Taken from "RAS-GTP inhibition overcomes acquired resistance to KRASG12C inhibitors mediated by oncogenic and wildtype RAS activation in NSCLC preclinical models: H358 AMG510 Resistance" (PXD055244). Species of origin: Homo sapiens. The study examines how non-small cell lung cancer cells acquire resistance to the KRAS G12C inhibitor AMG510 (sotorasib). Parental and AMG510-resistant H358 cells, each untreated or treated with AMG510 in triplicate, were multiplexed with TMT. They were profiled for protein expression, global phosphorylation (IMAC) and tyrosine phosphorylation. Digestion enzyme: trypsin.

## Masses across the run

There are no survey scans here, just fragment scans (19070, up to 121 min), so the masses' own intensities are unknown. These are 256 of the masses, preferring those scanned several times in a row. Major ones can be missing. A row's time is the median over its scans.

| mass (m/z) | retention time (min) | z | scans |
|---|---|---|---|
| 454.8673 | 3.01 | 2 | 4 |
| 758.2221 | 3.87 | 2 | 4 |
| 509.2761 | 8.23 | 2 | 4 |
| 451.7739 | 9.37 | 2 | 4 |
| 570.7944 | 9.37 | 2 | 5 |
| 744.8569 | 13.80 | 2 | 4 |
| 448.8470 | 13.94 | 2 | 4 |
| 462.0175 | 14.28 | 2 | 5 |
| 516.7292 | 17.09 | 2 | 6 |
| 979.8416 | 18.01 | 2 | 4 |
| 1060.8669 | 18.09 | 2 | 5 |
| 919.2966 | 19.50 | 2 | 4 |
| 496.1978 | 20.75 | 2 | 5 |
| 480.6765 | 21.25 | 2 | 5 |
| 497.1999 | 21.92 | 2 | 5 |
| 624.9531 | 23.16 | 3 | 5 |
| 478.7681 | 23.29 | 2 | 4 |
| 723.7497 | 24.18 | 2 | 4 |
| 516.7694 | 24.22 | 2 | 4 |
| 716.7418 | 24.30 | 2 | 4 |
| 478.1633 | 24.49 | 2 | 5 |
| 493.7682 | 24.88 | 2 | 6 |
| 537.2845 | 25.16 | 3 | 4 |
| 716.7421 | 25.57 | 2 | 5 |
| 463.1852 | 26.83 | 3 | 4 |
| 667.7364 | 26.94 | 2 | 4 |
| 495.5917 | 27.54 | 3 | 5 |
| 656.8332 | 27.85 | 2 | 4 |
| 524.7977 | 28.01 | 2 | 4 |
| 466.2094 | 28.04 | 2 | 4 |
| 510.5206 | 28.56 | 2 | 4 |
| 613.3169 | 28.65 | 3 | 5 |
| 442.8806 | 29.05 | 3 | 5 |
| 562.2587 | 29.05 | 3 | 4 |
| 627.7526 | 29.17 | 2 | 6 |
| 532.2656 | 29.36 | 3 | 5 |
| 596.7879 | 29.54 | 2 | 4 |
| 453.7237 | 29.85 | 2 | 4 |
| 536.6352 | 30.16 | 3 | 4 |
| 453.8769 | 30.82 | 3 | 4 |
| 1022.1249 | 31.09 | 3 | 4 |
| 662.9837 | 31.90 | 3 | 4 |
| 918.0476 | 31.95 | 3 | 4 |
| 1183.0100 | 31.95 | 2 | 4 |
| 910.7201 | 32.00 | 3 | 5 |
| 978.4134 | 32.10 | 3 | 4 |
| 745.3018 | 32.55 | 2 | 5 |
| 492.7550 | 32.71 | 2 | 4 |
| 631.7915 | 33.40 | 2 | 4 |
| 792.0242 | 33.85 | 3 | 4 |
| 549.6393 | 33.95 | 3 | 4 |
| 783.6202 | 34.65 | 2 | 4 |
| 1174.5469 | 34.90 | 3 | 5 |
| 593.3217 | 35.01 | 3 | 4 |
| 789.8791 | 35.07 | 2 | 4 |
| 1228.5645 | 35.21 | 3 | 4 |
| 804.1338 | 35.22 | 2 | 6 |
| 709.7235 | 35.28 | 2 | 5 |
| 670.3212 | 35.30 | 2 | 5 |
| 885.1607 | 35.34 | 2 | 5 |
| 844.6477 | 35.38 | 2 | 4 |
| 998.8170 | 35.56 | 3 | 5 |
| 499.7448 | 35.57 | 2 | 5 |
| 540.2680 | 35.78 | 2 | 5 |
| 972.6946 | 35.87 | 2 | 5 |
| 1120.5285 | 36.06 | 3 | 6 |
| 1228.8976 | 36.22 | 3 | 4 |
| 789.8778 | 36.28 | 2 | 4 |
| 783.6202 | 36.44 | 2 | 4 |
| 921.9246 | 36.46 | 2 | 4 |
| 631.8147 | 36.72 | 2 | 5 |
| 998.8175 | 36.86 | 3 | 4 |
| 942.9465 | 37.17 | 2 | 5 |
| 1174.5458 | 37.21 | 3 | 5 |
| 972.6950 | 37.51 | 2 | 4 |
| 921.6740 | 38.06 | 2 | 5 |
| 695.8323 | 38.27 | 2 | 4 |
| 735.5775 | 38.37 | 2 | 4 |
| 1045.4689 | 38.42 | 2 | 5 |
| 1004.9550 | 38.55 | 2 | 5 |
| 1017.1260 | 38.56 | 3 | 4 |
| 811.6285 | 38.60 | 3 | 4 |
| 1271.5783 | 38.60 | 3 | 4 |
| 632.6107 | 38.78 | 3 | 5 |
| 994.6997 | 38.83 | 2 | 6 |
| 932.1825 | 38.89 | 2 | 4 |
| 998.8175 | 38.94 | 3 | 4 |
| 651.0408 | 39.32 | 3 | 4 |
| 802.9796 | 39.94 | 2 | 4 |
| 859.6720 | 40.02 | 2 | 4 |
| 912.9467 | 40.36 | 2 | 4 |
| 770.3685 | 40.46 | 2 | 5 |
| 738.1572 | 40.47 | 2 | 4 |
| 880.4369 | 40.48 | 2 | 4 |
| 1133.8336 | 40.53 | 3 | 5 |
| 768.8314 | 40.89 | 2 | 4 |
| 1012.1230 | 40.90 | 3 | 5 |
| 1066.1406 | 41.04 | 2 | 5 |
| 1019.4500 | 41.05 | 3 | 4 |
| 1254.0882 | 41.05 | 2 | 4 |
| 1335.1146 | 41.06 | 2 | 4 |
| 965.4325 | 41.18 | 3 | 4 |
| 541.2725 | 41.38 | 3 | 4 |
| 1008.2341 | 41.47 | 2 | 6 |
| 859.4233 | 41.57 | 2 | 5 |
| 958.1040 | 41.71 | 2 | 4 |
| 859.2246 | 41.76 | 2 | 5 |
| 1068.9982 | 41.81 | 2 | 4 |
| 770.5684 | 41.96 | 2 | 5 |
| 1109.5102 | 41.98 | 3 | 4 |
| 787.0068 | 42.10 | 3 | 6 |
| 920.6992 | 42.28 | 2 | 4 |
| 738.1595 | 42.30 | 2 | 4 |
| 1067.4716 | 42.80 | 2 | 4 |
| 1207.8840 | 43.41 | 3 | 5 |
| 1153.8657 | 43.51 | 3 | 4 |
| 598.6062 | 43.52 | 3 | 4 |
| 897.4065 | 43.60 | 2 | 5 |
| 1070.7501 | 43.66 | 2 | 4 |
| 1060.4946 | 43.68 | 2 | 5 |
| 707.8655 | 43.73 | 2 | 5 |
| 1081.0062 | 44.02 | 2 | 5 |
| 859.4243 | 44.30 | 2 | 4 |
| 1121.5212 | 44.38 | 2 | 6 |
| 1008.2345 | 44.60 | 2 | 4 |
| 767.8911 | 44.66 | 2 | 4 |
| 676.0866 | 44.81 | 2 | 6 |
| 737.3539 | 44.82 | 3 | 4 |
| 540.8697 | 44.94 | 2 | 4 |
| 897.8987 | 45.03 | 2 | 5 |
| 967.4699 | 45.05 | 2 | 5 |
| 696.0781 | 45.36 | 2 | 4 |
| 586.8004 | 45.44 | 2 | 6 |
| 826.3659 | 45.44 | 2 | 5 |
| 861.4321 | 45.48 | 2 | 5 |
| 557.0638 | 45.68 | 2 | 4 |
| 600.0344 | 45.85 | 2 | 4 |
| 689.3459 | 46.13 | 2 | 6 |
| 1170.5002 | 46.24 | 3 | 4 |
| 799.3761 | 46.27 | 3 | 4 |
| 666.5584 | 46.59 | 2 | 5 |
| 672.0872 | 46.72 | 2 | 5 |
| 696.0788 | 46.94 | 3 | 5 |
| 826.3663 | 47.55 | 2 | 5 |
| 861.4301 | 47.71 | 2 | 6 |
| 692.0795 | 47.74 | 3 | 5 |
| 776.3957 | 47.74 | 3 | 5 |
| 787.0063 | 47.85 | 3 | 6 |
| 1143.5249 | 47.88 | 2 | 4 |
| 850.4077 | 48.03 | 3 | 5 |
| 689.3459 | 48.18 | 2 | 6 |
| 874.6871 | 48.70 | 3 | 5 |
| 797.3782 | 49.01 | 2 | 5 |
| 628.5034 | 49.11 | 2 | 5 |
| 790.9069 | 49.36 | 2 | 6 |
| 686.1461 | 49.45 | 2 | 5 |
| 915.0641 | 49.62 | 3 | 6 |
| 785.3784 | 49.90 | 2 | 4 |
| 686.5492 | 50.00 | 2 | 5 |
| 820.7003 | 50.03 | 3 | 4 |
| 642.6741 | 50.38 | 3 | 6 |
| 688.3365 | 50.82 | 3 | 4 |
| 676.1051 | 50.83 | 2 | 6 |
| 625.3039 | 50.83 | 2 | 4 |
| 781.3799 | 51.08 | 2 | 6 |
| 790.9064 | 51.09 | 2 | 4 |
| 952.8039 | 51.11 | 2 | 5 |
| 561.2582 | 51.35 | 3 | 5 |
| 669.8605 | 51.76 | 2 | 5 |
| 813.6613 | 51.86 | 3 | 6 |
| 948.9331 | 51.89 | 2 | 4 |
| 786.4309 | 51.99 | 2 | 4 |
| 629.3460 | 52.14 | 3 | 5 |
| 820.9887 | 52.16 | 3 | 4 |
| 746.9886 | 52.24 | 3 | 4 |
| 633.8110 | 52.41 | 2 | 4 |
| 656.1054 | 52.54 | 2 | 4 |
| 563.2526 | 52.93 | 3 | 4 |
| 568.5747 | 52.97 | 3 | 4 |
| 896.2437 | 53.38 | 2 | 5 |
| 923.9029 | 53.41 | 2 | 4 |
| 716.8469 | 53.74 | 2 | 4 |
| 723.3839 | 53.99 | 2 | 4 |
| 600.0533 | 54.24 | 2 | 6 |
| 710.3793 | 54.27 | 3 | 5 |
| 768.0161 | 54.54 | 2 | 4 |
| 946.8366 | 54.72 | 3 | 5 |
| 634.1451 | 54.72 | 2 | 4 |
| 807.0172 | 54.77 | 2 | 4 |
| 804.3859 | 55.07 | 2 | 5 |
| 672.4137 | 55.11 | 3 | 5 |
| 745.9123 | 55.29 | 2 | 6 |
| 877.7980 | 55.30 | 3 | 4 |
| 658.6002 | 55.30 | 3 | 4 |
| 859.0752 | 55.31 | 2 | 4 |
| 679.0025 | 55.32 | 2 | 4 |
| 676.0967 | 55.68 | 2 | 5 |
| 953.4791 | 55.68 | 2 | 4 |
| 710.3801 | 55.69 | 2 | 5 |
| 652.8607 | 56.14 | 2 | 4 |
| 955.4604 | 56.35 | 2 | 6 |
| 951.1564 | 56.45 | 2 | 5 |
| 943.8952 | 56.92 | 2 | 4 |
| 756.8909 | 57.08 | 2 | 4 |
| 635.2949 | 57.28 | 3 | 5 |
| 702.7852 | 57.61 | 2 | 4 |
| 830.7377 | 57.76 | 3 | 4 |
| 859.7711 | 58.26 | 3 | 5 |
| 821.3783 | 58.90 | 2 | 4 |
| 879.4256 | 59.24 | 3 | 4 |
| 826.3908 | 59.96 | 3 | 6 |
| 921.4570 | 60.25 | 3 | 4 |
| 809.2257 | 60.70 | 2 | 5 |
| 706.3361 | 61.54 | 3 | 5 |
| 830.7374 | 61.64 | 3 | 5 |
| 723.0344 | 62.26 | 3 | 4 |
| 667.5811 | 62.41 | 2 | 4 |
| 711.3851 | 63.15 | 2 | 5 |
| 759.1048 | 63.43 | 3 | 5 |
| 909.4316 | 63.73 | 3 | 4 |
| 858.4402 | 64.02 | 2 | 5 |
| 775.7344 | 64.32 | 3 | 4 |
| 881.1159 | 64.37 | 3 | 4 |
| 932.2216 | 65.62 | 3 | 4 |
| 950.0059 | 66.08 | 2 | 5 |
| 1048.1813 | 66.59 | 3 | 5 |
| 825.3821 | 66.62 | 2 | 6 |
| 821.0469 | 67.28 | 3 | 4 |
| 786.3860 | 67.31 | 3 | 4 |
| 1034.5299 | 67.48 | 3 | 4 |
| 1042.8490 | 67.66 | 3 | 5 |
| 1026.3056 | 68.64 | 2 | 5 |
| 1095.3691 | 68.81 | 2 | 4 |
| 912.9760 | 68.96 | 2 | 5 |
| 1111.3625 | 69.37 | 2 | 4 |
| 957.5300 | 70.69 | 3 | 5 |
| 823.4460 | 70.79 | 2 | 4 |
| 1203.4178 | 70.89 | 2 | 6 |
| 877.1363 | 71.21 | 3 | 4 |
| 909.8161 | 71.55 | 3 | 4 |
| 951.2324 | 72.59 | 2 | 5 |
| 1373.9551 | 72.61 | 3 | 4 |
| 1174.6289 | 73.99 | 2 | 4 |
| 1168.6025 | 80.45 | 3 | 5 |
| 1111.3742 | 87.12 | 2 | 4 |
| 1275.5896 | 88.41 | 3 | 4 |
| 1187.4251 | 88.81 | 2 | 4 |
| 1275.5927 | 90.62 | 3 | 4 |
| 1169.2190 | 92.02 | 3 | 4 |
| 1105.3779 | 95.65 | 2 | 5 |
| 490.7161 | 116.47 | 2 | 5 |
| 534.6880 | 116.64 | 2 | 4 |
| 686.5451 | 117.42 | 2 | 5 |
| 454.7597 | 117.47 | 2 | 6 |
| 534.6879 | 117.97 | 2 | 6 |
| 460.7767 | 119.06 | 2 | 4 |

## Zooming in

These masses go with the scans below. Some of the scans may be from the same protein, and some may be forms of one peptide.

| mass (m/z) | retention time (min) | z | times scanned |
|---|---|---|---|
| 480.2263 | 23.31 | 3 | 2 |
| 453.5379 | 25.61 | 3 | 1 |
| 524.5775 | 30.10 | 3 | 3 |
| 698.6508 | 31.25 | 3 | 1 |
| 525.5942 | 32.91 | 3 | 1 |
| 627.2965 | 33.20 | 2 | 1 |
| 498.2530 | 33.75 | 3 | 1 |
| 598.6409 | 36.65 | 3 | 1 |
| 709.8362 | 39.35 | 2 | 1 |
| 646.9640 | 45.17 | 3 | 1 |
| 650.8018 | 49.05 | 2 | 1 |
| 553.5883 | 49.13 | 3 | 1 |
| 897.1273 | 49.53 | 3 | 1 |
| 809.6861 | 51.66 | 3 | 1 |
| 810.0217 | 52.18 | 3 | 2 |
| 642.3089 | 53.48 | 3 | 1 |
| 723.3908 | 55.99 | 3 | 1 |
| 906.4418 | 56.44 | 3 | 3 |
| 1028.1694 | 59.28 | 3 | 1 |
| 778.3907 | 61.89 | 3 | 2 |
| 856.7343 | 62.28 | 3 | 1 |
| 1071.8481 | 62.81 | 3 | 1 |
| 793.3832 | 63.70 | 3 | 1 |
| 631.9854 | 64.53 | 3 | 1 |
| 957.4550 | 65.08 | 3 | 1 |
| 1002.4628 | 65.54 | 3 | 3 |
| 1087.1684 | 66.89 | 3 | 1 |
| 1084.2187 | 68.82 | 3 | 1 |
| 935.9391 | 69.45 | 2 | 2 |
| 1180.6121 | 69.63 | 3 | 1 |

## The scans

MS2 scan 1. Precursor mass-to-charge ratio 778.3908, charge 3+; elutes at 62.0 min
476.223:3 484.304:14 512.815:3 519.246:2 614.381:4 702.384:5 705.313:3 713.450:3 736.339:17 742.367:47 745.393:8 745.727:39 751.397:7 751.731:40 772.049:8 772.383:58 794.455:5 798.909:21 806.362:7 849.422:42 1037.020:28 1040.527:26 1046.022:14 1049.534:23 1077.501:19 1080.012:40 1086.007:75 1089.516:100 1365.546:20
Explained peaks: y3 = 476.223, y5 = 736.339, y6 = 849.422, y10 = 1365.546, b3^2 = 484.304, b4^2 = 512.815, b7^2 = 742.367, b8^2 = 798.909, precursor-98^3 = 745.393, precursor-18^3 = 772.049, precursor-17^3 = 772.383, precursor-98^3 isotope = 745.727
Suggested sequence: (tmtpro)-K(tmtpro)TEGTY(ph)DLPYWDR at M+1
How sure: 75%
Not ruled out: none found
Source protein: Discoidin, CUB and LCCL domain-containing protein 2 (DCBLD2, Q96PD2), if the peptide is right

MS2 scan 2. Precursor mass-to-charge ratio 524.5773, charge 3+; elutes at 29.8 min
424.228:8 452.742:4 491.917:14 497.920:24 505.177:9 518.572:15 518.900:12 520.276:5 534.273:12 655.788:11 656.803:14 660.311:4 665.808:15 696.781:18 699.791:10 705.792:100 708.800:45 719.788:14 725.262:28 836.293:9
Explained peaks: y3 = 505.177, y5 = 725.262, b4^2 = 424.228, b5^2 = 452.742, b6^2 = 534.273, b7^2 = 655.788, y6-18 = 836.293, precursor-98^3 = 491.917, precursor-18^3 = 518.572, precursor-17^3 = 518.900
Suggested sequence: (tmtpro)-RQEEGYY(ph)SR
How sure: 98%
Not ruled out: none found
Source protein: Afadin (AFDN, P55196)

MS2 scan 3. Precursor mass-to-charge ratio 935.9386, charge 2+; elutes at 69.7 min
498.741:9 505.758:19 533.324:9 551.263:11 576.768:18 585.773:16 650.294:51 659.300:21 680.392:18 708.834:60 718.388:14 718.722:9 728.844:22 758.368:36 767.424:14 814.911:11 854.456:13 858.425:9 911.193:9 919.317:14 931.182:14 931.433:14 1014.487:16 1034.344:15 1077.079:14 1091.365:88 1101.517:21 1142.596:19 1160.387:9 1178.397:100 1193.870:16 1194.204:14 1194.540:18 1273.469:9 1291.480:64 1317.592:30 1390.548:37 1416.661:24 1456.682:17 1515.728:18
Explained peaks: b2 = 533.324, b3 = 680.392, b4 = 767.424, b5 = 854.456, b6 = 1014.487, b7 = 1101.517, b9 = 1317.592, b10 = 1416.661, b11 = 1515.728
Suggested sequence: (tmtpro)-EVFSSC(cam)SSEVVLS(ph)G
How sure: 90%
Not ruled out: none found
Source protein: Neuroblast differentiation-associated protein AHNAK (AHNAK, Q09666)

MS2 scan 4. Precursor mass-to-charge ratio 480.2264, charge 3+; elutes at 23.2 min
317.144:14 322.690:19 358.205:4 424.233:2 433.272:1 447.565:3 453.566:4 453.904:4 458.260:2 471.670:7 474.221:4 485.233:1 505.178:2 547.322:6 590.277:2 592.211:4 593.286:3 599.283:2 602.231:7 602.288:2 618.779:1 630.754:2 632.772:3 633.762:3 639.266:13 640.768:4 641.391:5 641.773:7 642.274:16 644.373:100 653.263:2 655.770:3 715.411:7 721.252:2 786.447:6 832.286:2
Explained peaks: y3 = 505.178, y4 = 592.211, y5 = 721.252, b1 = 433.272, b4^2 = 424.233, b7^2 = 632.772, y6-18 = 832.286, precursor-98^3 = 447.565, precursor-18^3 = 474.221
Suggested sequence: (tmtpro)-QREESY(ph)SR
How sure: 90%
Not ruled out: none found
Source protein: Splicing factor, proline- and glutamine-rich (SFPQ, P23246)

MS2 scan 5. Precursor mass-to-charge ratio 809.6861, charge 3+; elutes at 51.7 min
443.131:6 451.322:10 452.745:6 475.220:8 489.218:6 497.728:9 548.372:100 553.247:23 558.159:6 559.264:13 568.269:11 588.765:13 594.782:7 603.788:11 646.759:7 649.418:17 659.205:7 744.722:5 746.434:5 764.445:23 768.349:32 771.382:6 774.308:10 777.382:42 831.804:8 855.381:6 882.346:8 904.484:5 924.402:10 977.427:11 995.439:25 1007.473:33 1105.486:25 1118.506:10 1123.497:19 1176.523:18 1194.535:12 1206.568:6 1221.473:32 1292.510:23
Explained peaks: y1 = 451.322, y2 = 548.372, y3 = 649.418, y4 = 764.445, y5 = 1007.473, y6^2 = 568.269, y7 = 1206.568, y7^2 = 603.788, b4 = 768.349, b5 = 855.381, b8 = 1221.473, b9 = 1292.510, y4-18 = 746.434, y6-17 = 1118.506, y6-18^2 = 559.264, y7-18^2 = 594.782, b6-98 = 924.402, b7-98 = 995.439, b8-98 = 1123.497, b9-98 = 1194.535, internal-AQY(ph) = 443.131, internal-AQY(ph)D = 558.159
Suggested sequence: (tmtpro)-TDSC(cam)SS(ph)AQAQY(ph)DTPK(tmtpro)
How sure: 95%
Not ruled out: none found
Source protein: Discoidin, CUB and LCCL domain-containing protein 2 (DCBLD2, Q96PD2)

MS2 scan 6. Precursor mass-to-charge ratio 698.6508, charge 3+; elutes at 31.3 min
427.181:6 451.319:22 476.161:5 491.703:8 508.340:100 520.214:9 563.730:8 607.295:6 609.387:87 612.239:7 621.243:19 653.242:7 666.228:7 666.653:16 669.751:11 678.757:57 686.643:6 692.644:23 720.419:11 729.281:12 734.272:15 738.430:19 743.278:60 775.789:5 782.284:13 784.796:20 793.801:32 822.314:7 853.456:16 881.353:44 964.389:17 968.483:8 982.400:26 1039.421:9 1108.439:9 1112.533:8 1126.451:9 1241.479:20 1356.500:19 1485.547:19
Explained peaks: y1 = 451.319, y2 = 508.340, y3 = 609.387, y4 = 738.430, b9 = 1356.500, b10 = 1485.547, y4-18 = 720.419, precursor-18^3 = 692.644
Suggested sequence: (tmtpro)-MEAET(ph)GS(ph)SVETGK(tmtpro)
How sure: 40%
Not ruled out: (tmtpro)-MEAET(ph)GSS(ph)VETGK(tmtpro) [40%]; (tmtpro)-MEAETGS(ph)S(ph)VETGK(tmtpro) [10%]
Localization is not certain.
Source protein: Phosphate-regulating neutral endopeptidase PHEX (PHEX, P78562)

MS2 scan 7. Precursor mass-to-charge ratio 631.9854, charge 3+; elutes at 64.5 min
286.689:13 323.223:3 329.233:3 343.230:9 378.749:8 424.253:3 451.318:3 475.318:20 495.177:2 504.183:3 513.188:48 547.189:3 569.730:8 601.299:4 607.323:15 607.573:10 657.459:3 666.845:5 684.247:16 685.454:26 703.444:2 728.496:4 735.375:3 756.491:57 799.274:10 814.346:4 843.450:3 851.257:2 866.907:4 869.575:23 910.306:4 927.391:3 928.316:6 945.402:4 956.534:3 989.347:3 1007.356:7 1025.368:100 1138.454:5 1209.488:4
Explained peaks: y3 = 547.189, y4 = 684.247, y5 = 799.274, y6 = 928.316, y7 = 1025.368, y7^2 = 513.188, y8 = 1138.454, y8^2 = 569.730, y9 = 1209.488, b2 = 475.318, b4 = 685.454, b5 = 756.491, b6 = 869.575, y6-18 = 910.306, y7-18 = 1007.356, y7-18^2 = 504.183, a4 = 657.459, a5 = 728.496, internal-PEDHY(ph)E = 851.257
Suggested sequence: (tmtpro)-LGPLALPEDHY(ph)ER
How sure: 99%
Not ruled out: none found
Source protein: Isoform 2 of Protocadherin-1 (PCDH1, Q08174-2)

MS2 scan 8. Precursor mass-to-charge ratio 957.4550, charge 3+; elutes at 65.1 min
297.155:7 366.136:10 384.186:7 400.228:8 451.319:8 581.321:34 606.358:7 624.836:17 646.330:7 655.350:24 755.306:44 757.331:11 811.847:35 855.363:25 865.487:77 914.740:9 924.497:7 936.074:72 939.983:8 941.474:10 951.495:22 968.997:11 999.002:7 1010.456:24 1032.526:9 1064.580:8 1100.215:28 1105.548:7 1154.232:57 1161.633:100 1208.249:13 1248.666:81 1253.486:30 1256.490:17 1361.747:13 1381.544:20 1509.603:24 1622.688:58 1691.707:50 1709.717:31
Explained peaks: y4 = 400.228, y7 = 655.350, y9 = 865.487, y12 = 1064.580, y13 = 1161.633, y13^2 = 581.321, y14 = 1248.666, y14^2 = 624.836, y15 = 1361.747, b2 = 606.358, b5 = 1010.456, b6 = 1253.486, b7 = 1381.544, b8 = 1509.603, b8^2 = 755.306, b9 = 1622.688, b9^2 = 811.847, b10 = 1709.717, b10^2 = 855.363, b10-18 = 1691.707, internal-PGAA = 297.155
Suggested sequence: (ac)-MK(tmtpro)DC(cam)EY(ph)QQISPGAAPLPASPGAR
How sure: 99%
Not ruled out: none found
Source protein: Palmitoyltransferase ZDHHC18 (ZDHHC18, Q9NUE0)

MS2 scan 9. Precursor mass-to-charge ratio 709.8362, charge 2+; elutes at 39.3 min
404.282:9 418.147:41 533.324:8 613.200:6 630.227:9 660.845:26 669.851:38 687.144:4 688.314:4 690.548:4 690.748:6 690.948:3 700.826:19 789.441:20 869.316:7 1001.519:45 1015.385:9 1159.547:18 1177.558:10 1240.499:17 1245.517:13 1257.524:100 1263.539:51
Explained peaks: y2 = 418.147, y4 = 630.227, y7 = 1015.385, b1 = 404.282, b2 = 533.324, b4 = 789.441, b6 = 1001.519, y4-17 = 613.200, y6-17 = 869.316, precursor-98^2 = 660.845, precursor-18^2 = 700.826
Suggested sequence: (tmtpro)-VEQQPDY(ph)R
How sure: 99%
Not ruled out: none found
Source protein: Afadin (AFDN, P55196)

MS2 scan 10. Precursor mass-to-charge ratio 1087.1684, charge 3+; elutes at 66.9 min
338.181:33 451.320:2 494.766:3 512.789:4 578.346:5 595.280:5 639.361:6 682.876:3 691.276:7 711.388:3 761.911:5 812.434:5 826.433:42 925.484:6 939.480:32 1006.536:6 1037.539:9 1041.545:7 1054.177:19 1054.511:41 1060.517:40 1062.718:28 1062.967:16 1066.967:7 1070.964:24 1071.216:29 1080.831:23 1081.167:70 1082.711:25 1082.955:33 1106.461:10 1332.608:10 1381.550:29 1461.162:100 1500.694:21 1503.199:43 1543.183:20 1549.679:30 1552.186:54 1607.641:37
Explained peaks: y2 = 338.181, y5 = 595.280, y11 = 1381.550, y11^2 = 691.276, y13 = 1607.641, b6^2 = 512.789, b9^2 = 639.361, b10^2 = 682.876, b11^2 = 711.388, b12^2 = 761.911, b13^2 = 826.433, b15^2 = 939.480, b17^2 = 1037.539, b21^2 = 1332.608, b24^2 = 1461.162, precursor-98^3 = 1054.177, precursor-18^3 = 1080.831, precursor-17^3 = 1081.167, precursor-98^3 isotope = 1054.511
Suggested sequence: (tmtpro)-AELSYRGPVSGTEPEPVY(ph)SMEAADYR at M+1
How sure: 90%
Not ruled out: none found
Source protein: Src substrate cortactin (CTTN, Q14247)

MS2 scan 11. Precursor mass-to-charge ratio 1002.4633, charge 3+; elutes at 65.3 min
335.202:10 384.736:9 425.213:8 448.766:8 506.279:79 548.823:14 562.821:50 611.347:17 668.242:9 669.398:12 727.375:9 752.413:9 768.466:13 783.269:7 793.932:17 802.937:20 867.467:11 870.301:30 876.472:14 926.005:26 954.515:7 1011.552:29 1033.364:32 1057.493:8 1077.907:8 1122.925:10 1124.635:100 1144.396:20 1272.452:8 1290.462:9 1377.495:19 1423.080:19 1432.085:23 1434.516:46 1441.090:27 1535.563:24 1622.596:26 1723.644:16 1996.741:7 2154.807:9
Explained peaks: y14 = 1723.644, y17 = 1996.741, y19 = 2154.807, b5^2 = 548.823
Suggested sequence: (tmtpro)-K(tmtpro)NASSVSQDSWEQNYS(ph)PGEGF
How sure: 25%
Not ruled out: (tmtpro)-K(tmtpro)NASSVSQDSWEQNY(ph)SPGEGF [25%]
Localization is not certain.
Source protein: Partitioning defective 3 homolog (PARD3, Q8TEW0), if the peptide is right

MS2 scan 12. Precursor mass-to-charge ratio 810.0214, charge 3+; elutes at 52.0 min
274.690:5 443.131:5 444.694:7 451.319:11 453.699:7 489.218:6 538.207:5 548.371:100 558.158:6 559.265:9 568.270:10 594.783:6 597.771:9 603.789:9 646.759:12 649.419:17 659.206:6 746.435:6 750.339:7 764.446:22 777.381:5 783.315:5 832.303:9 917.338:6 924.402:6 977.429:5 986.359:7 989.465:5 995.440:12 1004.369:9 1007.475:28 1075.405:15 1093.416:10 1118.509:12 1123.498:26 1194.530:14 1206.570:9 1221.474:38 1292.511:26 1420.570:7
Explained peaks: y1 = 451.319, y2 = 548.371, y2^2 = 274.690, y3 = 649.419, y4 = 764.446, y5 = 1007.475, y6^2 = 568.270, y7 = 1206.570, y7^2 = 603.789, b7 = 1093.416, b8 = 1221.474, b9 = 1292.511, b10 = 1420.570, y4-18 = 746.435, y5-18 = 989.465, y6-17 = 1118.509, y6-18^2 = 559.265, y7-18^2 = 594.783, b4-98 = 750.339, b5-18 = 917.338, b6-98 = 924.402, b6-18 = 1004.369, b7-98 = 995.440, b7-18 = 1075.405, b8-98 = 1123.498, b9-98 = 1194.530, internal-AQY(ph) = 443.131, internal-AQY(ph)D = 558.158
Suggested sequence: (tmtpro)-T(ph)DSC(cam)SSAQAQY(ph)DTPK(tmtpro) at M+1
How sure: 55%
Not ruled out: (tmtpro)-TDS(ph)C(cam)SSAQAQY(ph)DTPK(tmtpro) at M+1 [35%]
Localization is not certain.
Source protein: Discoidin, CUB and LCCL domain-containing protein 2 (DCBLD2, Q96PD2)

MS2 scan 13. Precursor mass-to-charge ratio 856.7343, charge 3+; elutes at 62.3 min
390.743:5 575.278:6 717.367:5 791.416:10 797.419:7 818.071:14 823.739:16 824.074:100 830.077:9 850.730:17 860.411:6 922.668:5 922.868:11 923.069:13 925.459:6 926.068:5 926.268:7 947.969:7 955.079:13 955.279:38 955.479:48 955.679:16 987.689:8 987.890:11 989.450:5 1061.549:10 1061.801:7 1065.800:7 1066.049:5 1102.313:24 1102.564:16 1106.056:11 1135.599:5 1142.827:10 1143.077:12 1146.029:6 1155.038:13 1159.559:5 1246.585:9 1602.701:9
Explained peaks: y5 = 575.278, y8 = 860.411, y9 = 989.450, y11 = 1159.559, y12 = 1246.585, y14 = 1602.701, b4-98^2 = 390.743, b6-17 = 1061.549, b14-98^2 = 947.969, precursor-98^3 = 823.739, precursor-17^3 = 850.730, precursor-98^3 isotope = 824.074
Suggested sequence: (tmtpro)-RIS(ph)HSLY(ph)SGIEGLDESPSR at M+1
How sure: 70%
Not ruled out: (tmtpro)-RISHS(ph)LY(ph)SGIEGLDESPSR at M+1 [15%]
Localization is not certain.
Source protein: Partitioning defective 3 homolog (PARD3, Q8TEW0)

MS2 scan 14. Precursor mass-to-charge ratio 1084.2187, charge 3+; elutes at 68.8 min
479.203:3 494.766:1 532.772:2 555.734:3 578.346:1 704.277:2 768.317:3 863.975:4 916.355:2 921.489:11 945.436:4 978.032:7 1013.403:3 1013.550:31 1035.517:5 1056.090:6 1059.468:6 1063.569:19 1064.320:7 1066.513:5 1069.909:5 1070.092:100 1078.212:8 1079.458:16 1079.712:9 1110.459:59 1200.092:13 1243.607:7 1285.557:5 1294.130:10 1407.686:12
Explained peaks: y6 = 704.277, y8 = 916.355, y9 = 1013.403, y10 = 1110.459, y10^2 = 555.734, y16^2 = 1035.517, b11^2 = 863.975, b12^2 = 921.489, b13^2 = 978.032, b14^2 = 1013.550, b15^2 = 1070.092
Suggested sequence: (tmtpro)-SSSTGNLLDK(tmtpro)DDLAIPPPDY(ph)GAASR at M+2
How sure: 90%
Not ruled out: none found
Source protein: BAR/IMD domain-containing adapter protein 2 (BAIAP2, Q9UQB8)

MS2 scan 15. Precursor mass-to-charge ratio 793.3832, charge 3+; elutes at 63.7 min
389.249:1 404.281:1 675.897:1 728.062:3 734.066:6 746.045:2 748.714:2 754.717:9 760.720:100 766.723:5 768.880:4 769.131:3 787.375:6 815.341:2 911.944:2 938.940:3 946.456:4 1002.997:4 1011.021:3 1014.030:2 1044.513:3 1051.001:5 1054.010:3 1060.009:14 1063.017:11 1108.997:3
Explained peaks: y3 = 389.249, b1 = 404.281, b10^2 = 675.897, b13^2 = 911.944, y6-98 = 815.341, y16-98^2 = 938.940, b14-98^2 = 946.456, b15-98^2 = 1002.997, precursor-98^3 = 760.720, precursor-18^3 = 787.375
Suggested sequence: (tmtpro)-VLSTSSTLTRDY(ph)NS(ph)LTR
How sure: 70%
Not ruled out: none found
Source protein: Integrin beta-4 (ITGB4, P16144), if the peptide is right

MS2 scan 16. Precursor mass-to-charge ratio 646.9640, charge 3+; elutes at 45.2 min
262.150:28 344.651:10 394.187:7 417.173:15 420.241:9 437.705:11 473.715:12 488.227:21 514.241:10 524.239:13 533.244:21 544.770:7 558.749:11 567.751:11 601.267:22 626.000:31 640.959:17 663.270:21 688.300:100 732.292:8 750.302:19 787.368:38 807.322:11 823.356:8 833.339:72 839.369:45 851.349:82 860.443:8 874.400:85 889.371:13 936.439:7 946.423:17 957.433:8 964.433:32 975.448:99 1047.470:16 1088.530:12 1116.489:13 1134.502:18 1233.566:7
Explained peaks: y2 = 262.150, y4 = 514.241, y5 = 601.267, y6 = 688.300, y6^2 = 344.651, y7 = 787.368, y7^2 = 394.187, y8 = 874.400, y8^2 = 437.705, y9 = 975.448, y9^2 = 488.227, y10 = 1088.530, y10^2 = 544.770, b1 = 420.241, b2 = 663.270, b3 = 750.302, b4 = 851.349, b5 = 964.433, b12^2 = 839.369, y9-18 = 957.433, b3-18 = 732.292, b4-18 = 833.339, b5-18 = 946.423, b6-18 = 1047.470, b7-18 = 1134.502, b8-18 = 1233.566, a4 = 823.356, a5 = 936.439, precursor-18^3 = 640.959
Suggested sequence: (tmtpro)-DY(ph)STLTSVSSHDSR
How sure: 99%
Not ruled out: none found
Source protein: Integrin beta-4 (ITGB4, P16144)

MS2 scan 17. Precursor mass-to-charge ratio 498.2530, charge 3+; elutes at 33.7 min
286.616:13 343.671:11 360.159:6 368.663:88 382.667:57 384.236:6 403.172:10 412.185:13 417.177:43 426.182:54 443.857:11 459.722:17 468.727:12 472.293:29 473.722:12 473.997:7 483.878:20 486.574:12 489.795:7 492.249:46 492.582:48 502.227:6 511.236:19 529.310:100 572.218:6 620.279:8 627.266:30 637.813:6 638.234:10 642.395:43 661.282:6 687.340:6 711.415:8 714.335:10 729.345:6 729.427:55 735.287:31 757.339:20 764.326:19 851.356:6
Explained peaks: none made
Suggested sequence: unidentified

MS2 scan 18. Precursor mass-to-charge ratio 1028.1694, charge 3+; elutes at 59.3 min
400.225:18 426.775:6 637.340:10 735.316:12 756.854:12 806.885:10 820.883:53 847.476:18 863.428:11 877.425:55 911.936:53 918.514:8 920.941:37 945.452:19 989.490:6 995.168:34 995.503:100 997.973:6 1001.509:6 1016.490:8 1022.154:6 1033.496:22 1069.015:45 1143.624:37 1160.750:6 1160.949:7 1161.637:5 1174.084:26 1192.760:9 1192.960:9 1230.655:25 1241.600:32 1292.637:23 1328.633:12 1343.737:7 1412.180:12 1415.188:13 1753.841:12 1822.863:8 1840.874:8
Explained peaks: y4 = 400.225, y7 = 735.316, y9 = 945.452, y10 = 1016.490, y13 = 1241.600, y14 = 1328.633, b2^2 = 426.775, b6^2 = 756.854, b7^2 = 820.883, b8 = 1753.841, b8^2 = 877.425, b9 = 1840.874, b9^2 = 920.941, b11^2 = 997.973, b12^2 = 1033.496, b13^2 = 1069.015, b15^2 = 1174.084, y7-98 = 637.340, y9-98 = 847.476, y10-98 = 918.514, y13-98 = 1143.624, y14-98 = 1230.655, y15-98 = 1343.737, b9-18 = 1822.863, b9-18^2 = 911.936, b18-98^2 = 1292.637, precursor-98^3 = 995.168, precursor-17^3 = 1022.154, precursor-98^3 isotope = 995.503
Suggested sequence: (tmtpro)-K(tmtpro)DC(cam)EY(ph)QQISPGAAPLPAS(ph)PGAR at M+1
How sure: 90%
Not ruled out: none found
Source protein: Palmitoyltransferase ZDHHC18 (ZDHHC18, Q9NUE0)

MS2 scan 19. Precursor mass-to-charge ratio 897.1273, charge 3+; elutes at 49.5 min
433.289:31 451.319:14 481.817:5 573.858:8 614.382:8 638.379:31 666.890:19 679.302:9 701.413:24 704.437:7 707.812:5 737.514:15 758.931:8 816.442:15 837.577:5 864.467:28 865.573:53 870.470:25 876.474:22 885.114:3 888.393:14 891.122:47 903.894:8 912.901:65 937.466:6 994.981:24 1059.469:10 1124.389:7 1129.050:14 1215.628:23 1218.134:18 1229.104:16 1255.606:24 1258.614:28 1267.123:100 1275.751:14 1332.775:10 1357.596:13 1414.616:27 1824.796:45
Explained peaks: y1 = 451.319, y2 = 614.382, y3 = 701.413, y4 = 816.442, y5 = 1059.469, y8 = 1357.596, y8^2 = 679.302, y9 = 1414.616, y9^2 = 707.812, y13 = 1824.796, y13^2 = 912.901, b1 = 737.514, b2 = 865.573, b2^2 = 433.289, b3^2 = 481.817, b5^2 = 573.858, b6 = 1275.751, b6^2 = 638.379, b7 = 1332.775, b7^2 = 666.890, b9^2 = 758.931, b11^2 = 937.466, b12^2 = 994.981, y13-18^2 = 903.894, a2 = 837.577, precursor-98^3 = 864.467, precursor-18^3 = 891.122
Suggested sequence: (tmtpro)-K(tmtpro)QPPSEGPSNY(ph)DSYK(tmtpro)
How sure: 99%
Not ruled out: none found
Source protein: Partitioning defective 3 homolog (PARD3, Q8TEW0)

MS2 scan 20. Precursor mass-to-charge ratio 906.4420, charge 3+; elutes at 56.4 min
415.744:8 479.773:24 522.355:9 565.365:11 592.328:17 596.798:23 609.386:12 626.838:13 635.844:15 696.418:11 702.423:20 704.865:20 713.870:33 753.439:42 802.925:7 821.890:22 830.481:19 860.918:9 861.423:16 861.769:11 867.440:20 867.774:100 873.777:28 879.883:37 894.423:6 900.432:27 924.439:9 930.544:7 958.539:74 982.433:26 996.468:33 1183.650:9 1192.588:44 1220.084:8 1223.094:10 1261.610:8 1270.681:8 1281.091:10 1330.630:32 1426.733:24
Explained peaks: y2 = 522.355, y3 = 609.386, y4 = 696.418, y5 = 753.439, y6 = 996.468, y8 = 1192.588, y8^2 = 596.798, y13^2 = 879.883, b2 = 565.365, b3 = 702.423, b4 = 830.481, b4^2 = 415.744, b5 = 958.539, b5^2 = 479.773, b7 = 1183.650, b7^2 = 592.328, b8 = 1270.681, b8^2 = 635.844, b12^2 = 860.918, b13^2 = 982.433, y9-98 = 1261.610, b8-18^2 = 626.838, b10-98 = 1426.733, b10-98^2 = 713.870, a5 = 930.544, precursor-17^3 = 900.432, b12^2 isotope = 861.423
Suggested sequence: (tmtpro)-FIHQQPQSSS(ph)PVY(ph)GSSAK(tmtpro) at M+1
How sure: 90%
Not ruled out: (tmtpro)-FIHQQPQSS(ph)SPVY(ph)GSSAK(tmtpro) at M+1 [5%]
Localization is not certain.
Source protein: Paxillin (PXN, P49023)

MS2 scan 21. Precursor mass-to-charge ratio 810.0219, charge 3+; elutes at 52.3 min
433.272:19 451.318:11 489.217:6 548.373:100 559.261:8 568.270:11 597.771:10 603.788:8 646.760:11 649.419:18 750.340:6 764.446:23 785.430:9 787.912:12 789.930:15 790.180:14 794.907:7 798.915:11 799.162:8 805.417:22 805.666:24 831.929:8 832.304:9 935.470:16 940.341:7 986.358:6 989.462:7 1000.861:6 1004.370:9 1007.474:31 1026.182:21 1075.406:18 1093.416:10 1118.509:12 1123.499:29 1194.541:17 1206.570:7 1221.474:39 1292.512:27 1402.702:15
Explained peaks: y1 = 451.318, y2 = 548.373, y3 = 649.419, y4 = 764.446, y5 = 1007.474, y6^2 = 568.270, y7 = 1206.570, y7^2 = 603.788, b7 = 1093.416, b8 = 1221.474, b9 = 1292.512, y5-18 = 989.462, y6-17 = 1118.509, y6-18^2 = 559.261, b4-98 = 750.340, b6-18 = 1004.370, b7-18 = 1075.406, b8-98 = 1123.499, b9-98 = 1194.541
Suggested sequence: (tmtpro)-T(ph)DSC(cam)SSAQAQY(ph)DTPK(tmtpro) at M+1
How sure: 40%
Not ruled out: (tmtpro)-TDS(ph)C(cam)SSAQAQY(ph)DTPK(tmtpro) at M+1 [35%]; (tmtpro)-TDSC(cam)S(ph)SAQAQY(ph)DTPK(tmtpro) at M+1 [20%]
Localization is not certain.
Source protein: Discoidin, CUB and LCCL domain-containing protein 2 (DCBLD2, Q96PD2)

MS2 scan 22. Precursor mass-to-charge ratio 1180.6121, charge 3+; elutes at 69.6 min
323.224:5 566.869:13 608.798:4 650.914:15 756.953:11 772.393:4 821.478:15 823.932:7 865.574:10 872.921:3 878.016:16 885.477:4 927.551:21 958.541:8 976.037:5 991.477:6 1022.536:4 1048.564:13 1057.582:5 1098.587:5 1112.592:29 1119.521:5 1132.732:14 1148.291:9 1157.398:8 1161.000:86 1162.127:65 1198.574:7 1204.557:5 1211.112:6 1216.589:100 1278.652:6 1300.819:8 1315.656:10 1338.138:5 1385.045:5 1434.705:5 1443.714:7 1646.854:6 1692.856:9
Explained peaks: y10 = 991.477, y12 = 1216.589, y12^2 = 608.798, y13 = 1315.656, y14 = 1443.714, y22^2 = 1204.557, y25^2 = 1338.138, b3 = 865.574, b6 = 1132.732, b6^2 = 566.869, b8 = 1300.819, b8^2 = 650.914, b10^2 = 756.953, b11^2 = 821.478, b12^2 = 878.016, b13^2 = 927.551, y12-18 = 1198.574
Suggested sequence: (tmtpro)-AGK(tmtpro)PGLPAPDELVY(ph)QVPQSTQEVSGAGR
How sure: 90%
Not ruled out: none found
Source protein: Discoidin, CUB and LCCL domain-containing protein 2 (DCBLD2, Q96PD2)

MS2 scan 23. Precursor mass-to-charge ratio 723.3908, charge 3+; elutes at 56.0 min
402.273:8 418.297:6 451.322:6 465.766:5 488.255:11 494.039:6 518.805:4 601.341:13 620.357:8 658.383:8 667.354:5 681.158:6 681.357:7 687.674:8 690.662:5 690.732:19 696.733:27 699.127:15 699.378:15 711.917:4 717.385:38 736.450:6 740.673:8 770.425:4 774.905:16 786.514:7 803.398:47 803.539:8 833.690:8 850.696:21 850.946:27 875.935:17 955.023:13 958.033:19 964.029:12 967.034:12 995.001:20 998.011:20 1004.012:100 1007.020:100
Explained peaks: y1 = 451.322, y4 = 803.539, y4^2 = 402.273, y10^2 = 774.905, y12^2 = 875.935, b1 = 418.297, b3 = 620.357, y4-17 = 786.514, precursor-98^3 = 690.732, precursor-18^3 = 717.385
Suggested sequence: (tmtpro)-LSDSY(ph)SNTLPVRK(tmtpro)
How sure: 85%
Not ruled out: none found
Source protein: BAR/IMD domain-containing adapter protein 2 (BAIAP2, Q9UQB8)

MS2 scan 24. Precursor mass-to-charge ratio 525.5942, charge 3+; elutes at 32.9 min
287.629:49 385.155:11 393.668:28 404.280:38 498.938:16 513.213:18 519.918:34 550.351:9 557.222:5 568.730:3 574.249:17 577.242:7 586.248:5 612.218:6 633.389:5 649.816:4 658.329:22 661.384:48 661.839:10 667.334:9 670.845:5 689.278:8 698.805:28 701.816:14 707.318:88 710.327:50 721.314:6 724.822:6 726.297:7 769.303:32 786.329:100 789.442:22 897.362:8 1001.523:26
Against scan 9, this peptide measures about 156.10 Da heavier. The peaks in common include scan 9's b1, b4 and b6. Shifted by that mass: scan 9's y2 to 574.249 (y3 here), y4 to 786.329 (y5 here).
Explained peaks: y3 = 574.249, y3^2 = 287.629, y4 = 689.278, y5 = 786.329, y5^2 = 393.668, y8^2 = 586.248, b1 = 404.280, b3 = 661.384, b4 = 789.442, b6 = 1001.523, y3-17 = 557.222, y5-17 = 769.303, y5-17^2 = 385.155, y6-17 = 897.362, y7-17^2 = 513.213, y8-18^2 = 577.242, a3 = 633.389, precursor-17^3 = 519.918, internal-PDY(ph)R = 612.218
Suggested sequence: (tmtpro)-VEQQPDY(ph)RR
How sure: 98%
Not ruled out: none found
Source protein: Afadin (AFDN, P55196)

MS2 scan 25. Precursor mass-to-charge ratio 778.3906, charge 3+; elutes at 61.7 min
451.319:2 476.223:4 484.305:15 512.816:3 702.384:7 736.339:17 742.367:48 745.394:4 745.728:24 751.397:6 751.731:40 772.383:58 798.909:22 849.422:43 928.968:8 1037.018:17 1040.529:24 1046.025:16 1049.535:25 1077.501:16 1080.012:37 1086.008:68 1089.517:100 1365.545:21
Explained peaks: y3 = 476.223, y5 = 736.339, y6 = 849.422, y10 = 1365.545, b3^2 = 484.305, b4^2 = 512.816, b7^2 = 742.367, b8^2 = 798.909, b10^2 = 928.968, precursor-98^3 = 745.394, precursor-17^3 = 772.383, precursor-98^3 isotope = 745.728
Suggested sequence: (tmtpro)-K(tmtpro)TEGTY(ph)DLPYWDR at M+1
How sure: 75%
Not ruled out: none found
Source protein: Discoidin, CUB and LCCL domain-containing protein 2 (DCBLD2, Q96PD2), if the peptide is right

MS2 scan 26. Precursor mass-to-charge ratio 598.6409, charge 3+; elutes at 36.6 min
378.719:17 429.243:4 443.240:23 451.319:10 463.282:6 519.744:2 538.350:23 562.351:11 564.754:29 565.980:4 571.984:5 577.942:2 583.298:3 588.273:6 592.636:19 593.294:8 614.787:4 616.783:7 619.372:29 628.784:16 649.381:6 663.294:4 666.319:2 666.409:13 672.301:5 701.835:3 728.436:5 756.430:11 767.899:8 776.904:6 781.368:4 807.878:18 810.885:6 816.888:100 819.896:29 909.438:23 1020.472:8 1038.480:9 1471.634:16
Explained peaks: y1 = 451.319, y2 = 538.350, y3 = 666.409, y4 = 909.438, y5 = 1038.480, y5^2 = 519.744, y6^2 = 588.273, y7^2 = 616.783, y8^2 = 666.319, y9^2 = 701.835, b2 = 463.282, b3 = 562.351, b4 = 619.372, b5 = 756.430, b5^2 = 378.719, b6^2 = 443.240, b7^2 = 564.754, b8^2 = 628.784, b9^2 = 672.301, y3-17 = 649.381, y5-18 = 1020.472, b9-18^2 = 663.294, a5 = 728.436, precursor-98^3 = 565.980, precursor-18^3 = 592.636
Suggested sequence: (tmtpro)-SAVGHEY(ph)QSK(tmtpro)
How sure: 99%
Not ruled out: none found
Source protein: Src substrate cortactin (CTTN, Q14247)

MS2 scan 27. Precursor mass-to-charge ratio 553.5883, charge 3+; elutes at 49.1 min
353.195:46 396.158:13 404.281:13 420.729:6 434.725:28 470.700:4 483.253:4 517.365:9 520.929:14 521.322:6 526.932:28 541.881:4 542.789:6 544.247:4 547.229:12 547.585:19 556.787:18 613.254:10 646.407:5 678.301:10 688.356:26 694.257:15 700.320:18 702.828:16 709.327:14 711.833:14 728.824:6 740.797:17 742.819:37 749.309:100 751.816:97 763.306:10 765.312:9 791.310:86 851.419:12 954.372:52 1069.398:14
Explained peaks: y4 = 694.257, y5 = 791.310, y5^2 = 396.158, y6 = 954.372, y7 = 1069.398, y8^2 = 613.254, b3^2 = 353.195, b4^2 = 434.725, b5^2 = 483.253, b6^2 = 556.787, b7^2 = 678.301, b8^2 = 742.819, b3-17 = 688.356, b4-17 = 851.419, precursor-98^3 = 520.929, precursor-18^3 = 547.585
Suggested sequence: (tmtpro)-ERDYPFY(ph)ER
How sure: 99%
Not ruled out: none found
Source protein: RNA-binding protein 15 (RBM15, Q96T37)

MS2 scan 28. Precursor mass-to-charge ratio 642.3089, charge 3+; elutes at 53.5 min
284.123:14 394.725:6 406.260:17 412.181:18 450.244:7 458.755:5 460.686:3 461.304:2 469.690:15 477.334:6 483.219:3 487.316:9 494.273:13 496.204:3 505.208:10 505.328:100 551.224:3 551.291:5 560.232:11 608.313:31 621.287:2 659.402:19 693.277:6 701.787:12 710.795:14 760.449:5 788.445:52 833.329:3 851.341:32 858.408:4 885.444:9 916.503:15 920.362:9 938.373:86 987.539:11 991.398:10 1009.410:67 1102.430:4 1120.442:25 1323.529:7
Explained peaks: y3 = 450.244, y4 = 551.291, y5 = 608.313, y6 = 851.341, y7 = 938.373, y7^2 = 469.690, y8 = 1009.410, y8^2 = 505.208, y11 = 1323.529, y12^2 = 710.795, b1 = 406.260, b2 = 505.328, b4 = 659.402, b5 = 788.445, b6 = 916.503, b7 = 987.539, y6-18 = 833.329, y7-18 = 920.362, y7-18^2 = 460.686, y8-18 = 991.398, y8-18^2 = 496.204, y9-17 = 1120.442, y9-18^2 = 560.232, y12-18^2 = 701.787, b2-18 = 487.316, a2 = 477.334, a5 = 760.449, internal-PGE = 284.123, internal-PGEQ = 412.181, internal-PGEQA = 483.219
Suggested sequence: (tmtpro)-TVPGEQASY(ph)GTFQR
How sure: 99%
Not ruled out: none found
Source protein: Ubiquitin carboxyl-terminal hydrolase 43 (USP43, Q70EL4)

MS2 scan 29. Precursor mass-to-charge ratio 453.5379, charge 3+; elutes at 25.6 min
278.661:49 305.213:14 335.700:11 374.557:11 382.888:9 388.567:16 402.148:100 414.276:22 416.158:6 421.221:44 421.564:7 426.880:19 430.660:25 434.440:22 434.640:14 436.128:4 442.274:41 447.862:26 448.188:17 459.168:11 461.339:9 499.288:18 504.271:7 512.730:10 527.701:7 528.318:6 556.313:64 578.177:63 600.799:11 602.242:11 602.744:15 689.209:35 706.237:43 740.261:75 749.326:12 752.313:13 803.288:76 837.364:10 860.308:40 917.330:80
Explained peaks: y3 = 578.177, y4 = 706.237, y5 = 803.288, y5^2 = 402.148, y6 = 860.308, y6^2 = 430.660, y7 = 917.330, y7^2 = 459.168, b1 = 442.274, b2 = 499.288, b3 = 556.313, b3^2 = 278.661, b6^2 = 512.730, y4-17 = 689.209, a1 = 414.276, a3 = 528.318, precursor-17^3 = 447.862, intact tag = 305.213
Suggested sequence: (tmtpro)-HGGPQY(ph)C(cam)R
How sure: 99%
Not ruled out: none found
Source protein: Prostaglandin E synthase (PTGES, O14684)

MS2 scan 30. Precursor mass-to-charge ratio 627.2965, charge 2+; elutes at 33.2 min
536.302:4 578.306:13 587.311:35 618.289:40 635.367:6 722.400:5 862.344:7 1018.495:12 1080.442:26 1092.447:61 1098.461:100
Explained peaks: y7 = 862.344, b3 = 536.302, b4 = 635.367, b5 = 722.400, precursor-98^2 = 578.306, precursor-18^2 = 618.289
Suggested sequence: (tmtpro)-SGSVSNY(ph)R
How sure: 98%
Not ruled out: none found
Source protein: 5'-AMP-activated protein kinase catalytic subunit alpha-1 (PRKAA1, Q13131)

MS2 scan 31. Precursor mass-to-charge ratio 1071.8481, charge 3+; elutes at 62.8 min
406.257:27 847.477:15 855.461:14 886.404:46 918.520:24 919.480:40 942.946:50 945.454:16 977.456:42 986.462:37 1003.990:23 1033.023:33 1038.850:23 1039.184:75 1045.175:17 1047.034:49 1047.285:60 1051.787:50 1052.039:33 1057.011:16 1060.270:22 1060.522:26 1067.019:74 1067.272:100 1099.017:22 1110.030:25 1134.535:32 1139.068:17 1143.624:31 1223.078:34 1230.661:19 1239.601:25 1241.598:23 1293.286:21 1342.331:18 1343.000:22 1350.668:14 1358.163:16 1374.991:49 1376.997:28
Explained peaks: y9 = 945.454, y13 = 1241.598, b8^2 = 886.404, b9^2 = 942.946, b10^2 = 986.462, b13^2 = 1099.017, b14^2 = 1134.535, b16^2 = 1239.601, y9-98 = 847.477, y10-98 = 918.520, y14-98 = 1230.661, b10-18^2 = 977.456, b19-98^2 = 1358.163, precursor-98^3 = 1038.850, precursor-98^3 isotope = 1039.184
Suggested sequence: (tmtpro)-MK(tmtpro)DC(cam)EY(ph)QQISPGAAPLPAS(ph)PGAR at M+1
How sure: 90%
Not ruled out: none found
Source protein: Palmitoyltransferase ZDHHC18 (ZDHHC18, Q9NUE0)

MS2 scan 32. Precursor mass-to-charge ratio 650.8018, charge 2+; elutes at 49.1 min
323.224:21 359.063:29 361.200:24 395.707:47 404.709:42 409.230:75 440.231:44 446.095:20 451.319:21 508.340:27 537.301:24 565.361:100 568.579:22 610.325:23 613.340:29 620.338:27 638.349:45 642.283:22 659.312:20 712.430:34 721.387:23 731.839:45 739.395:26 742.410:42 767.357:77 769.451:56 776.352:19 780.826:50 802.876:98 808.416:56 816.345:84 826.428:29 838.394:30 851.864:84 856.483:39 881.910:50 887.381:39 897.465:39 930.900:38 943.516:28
Explained peaks: b2 = 537.301, b3 = 638.349, b4 = 739.395, b5 = 826.428, b6 = 897.465, b3-18 = 620.338, b4-18 = 721.387, b5-18 = 808.416, precursor-17^2 = 642.283
Suggested sequence: (tmtpro)-MTTTSAAAY(ph)
How sure: 90%
Not ruled out: none found
Source protein: Integrin beta-4 (ITGB4, P16144)

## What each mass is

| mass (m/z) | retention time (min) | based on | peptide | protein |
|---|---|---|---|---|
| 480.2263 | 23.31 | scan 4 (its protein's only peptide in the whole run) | (tmtpro)-QREESY(ph)SR | SFPQ (rests on one peptide) |
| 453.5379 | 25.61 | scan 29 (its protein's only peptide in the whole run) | (tmtpro)-HGGPQY(ph)C(cam)R | PTGES (rests on one peptide) |
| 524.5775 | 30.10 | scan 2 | (tmtpro)-RQEEGYY(ph)SR | AFDN |
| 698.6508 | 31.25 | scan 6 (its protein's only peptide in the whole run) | (tmtpro)-MEAET(ph)GS(ph)SVETGK(tmtpro) (site uncertain) | PHEX (rests on one peptide) |
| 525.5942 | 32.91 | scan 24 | (tmtpro)-VEQQPDY(ph)RR | AFDN |
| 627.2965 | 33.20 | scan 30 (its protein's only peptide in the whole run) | (tmtpro)-SGSVSNY(ph)R | PRKAA1 (rests on one peptide) |
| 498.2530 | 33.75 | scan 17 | unknown | - |
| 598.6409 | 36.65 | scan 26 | (tmtpro)-SAVGHEY(ph)QSK(tmtpro) | CTTN |
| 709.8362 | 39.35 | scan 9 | (tmtpro)-VEQQPDY(ph)R | AFDN |
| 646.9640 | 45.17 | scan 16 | (tmtpro)-DY(ph)STLTSVSSHDSR | ITGB4 |
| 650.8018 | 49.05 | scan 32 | (tmtpro)-MTTTSAAAY(ph) | ITGB4 |
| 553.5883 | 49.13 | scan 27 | (tmtpro)-ERDYPFY(ph)ER | RBM15 |
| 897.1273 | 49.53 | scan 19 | (tmtpro)-K(tmtpro)QPPSEGPSNY(ph)DSYK(tmtpro) | PARD3 |
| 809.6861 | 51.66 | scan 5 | (tmtpro)-TDSC(cam)SS(ph)AQAQY(ph)DTPK(tmtpro) | DCBLD2 |
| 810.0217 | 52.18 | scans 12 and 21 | (tmtpro)-T(ph)DSC(cam)SSAQAQY(ph)DTPK(tmtpro) at M+1 (site uncertain) | DCBLD2 |
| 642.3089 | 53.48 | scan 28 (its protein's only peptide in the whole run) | (tmtpro)-TVPGEQASY(ph)GTFQR | USP43 (rests on one peptide) |
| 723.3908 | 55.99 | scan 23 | (tmtpro)-LSDSY(ph)SNTLPVRK(tmtpro) | BAIAP2 |
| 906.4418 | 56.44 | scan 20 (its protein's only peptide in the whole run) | (tmtpro)-FIHQQPQSSS(ph)PVY(ph)GSSAK(tmtpro) at M+1 (site uncertain) | PXN (rests on one peptide) |
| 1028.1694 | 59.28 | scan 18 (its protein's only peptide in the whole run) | (tmtpro)-K(tmtpro)DC(cam)EY(ph)QQISPGAAPLPAS(ph)PGAR at M+1 | ZDHHC18 (rests on one peptide) |
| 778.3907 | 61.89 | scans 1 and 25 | (tmtpro)-K(tmtpro)TEGTY(ph)DLPYWDR at M+1 (uncertain) | DCBLD2, if the peptide is right |
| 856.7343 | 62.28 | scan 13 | (tmtpro)-RIS(ph)HSLY(ph)SGIEGLDESPSR at M+1 (site uncertain) | PARD3 |
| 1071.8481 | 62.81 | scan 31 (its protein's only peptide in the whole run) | (tmtpro)-MK(tmtpro)DC(cam)EY(ph)QQISPGAAPLPAS(ph)PGAR at M+1 | ZDHHC18 (rests on one peptide) |
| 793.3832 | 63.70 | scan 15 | (tmtpro)-VLSTSSTLTRDY(ph)NS(ph)LTR (uncertain) | ITGB4, if the peptide is right |
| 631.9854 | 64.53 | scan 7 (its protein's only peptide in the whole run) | (tmtpro)-LGPLALPEDHY(ph)ER | PCDH1 (rests on one peptide) |
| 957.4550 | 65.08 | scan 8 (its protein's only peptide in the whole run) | (ac)-MK(tmtpro)DC(cam)EY(ph)QQISPGAAPLPASPGAR | ZDHHC18 (rests on one peptide) |
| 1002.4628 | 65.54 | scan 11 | (tmtpro)-K(tmtpro)NASSVSQDSWEQNYS(ph)PGEGF (only a guess) | PARD3, if the peptide is right |
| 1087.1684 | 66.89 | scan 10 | (tmtpro)-AELSYRGPVSGTEPEPVY(ph)SMEAADYR at M+1 | CTTN |
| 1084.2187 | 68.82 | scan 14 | (tmtpro)-SSSTGNLLDK(tmtpro)DDLAIPPPDY(ph)GAASR at M+2 | BAIAP2 |
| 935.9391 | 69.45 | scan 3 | (tmtpro)-EVFSSC(cam)SSEVVLS(ph)G | AHNAK |
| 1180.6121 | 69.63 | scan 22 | (tmtpro)-AGK(tmtpro)PGLPAPDELVY(ph)QVPQSTQEVSGAGR | DCBLD2 |

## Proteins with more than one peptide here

- Scans 2, 9 and 24: 3 peptides of Afadin (AFDN, P55196). These scans cover residues 578-586 and 1651-1659 of its 1824 residues.
- Scans 5, 12, 21 and 22: 2 peptides of Discoidin, CUB and LCCL domain-containing protein 2 (DCBLD2, Q96PD2). These scans cover residues 722-764 of its 775 residues. Scans 1 and 25 may belong here too.
- Scans 8, 18 and 31: 2 peptides of Palmitoyltransferase ZDHHC18 (ZDHHC18, Q9NUE0). These scans cover residues 1-23 of its 388 residues.
- Scans 10 and 26: 2 peptides of Src substrate cortactin (CTTN, Q14247). These scans cover residues 98-107 and 429-454 of its 550 residues.
- Scans 13 and 19: 2 peptides of Partitioning defective 3 homolog (PARD3, Q8TEW0). These scans cover residues 713-731 and 1300-1314 of its 1356 residues. Scan 11 may belong here too.
- Scans 14 and 23: 2 peptides of BAR/IMD domain-containing adapter protein 2 (BAIAP2, Q9UQB8). These scans cover residues 333-345 and 452-476 of its 552 residues.
- Scans 16 and 32: 2 peptides of Integrin beta-4 (ITGB4, P16144). These scans cover residues 1461-1469 and 1509-1522 of its 1822 residues. Scan 15 may belong here too.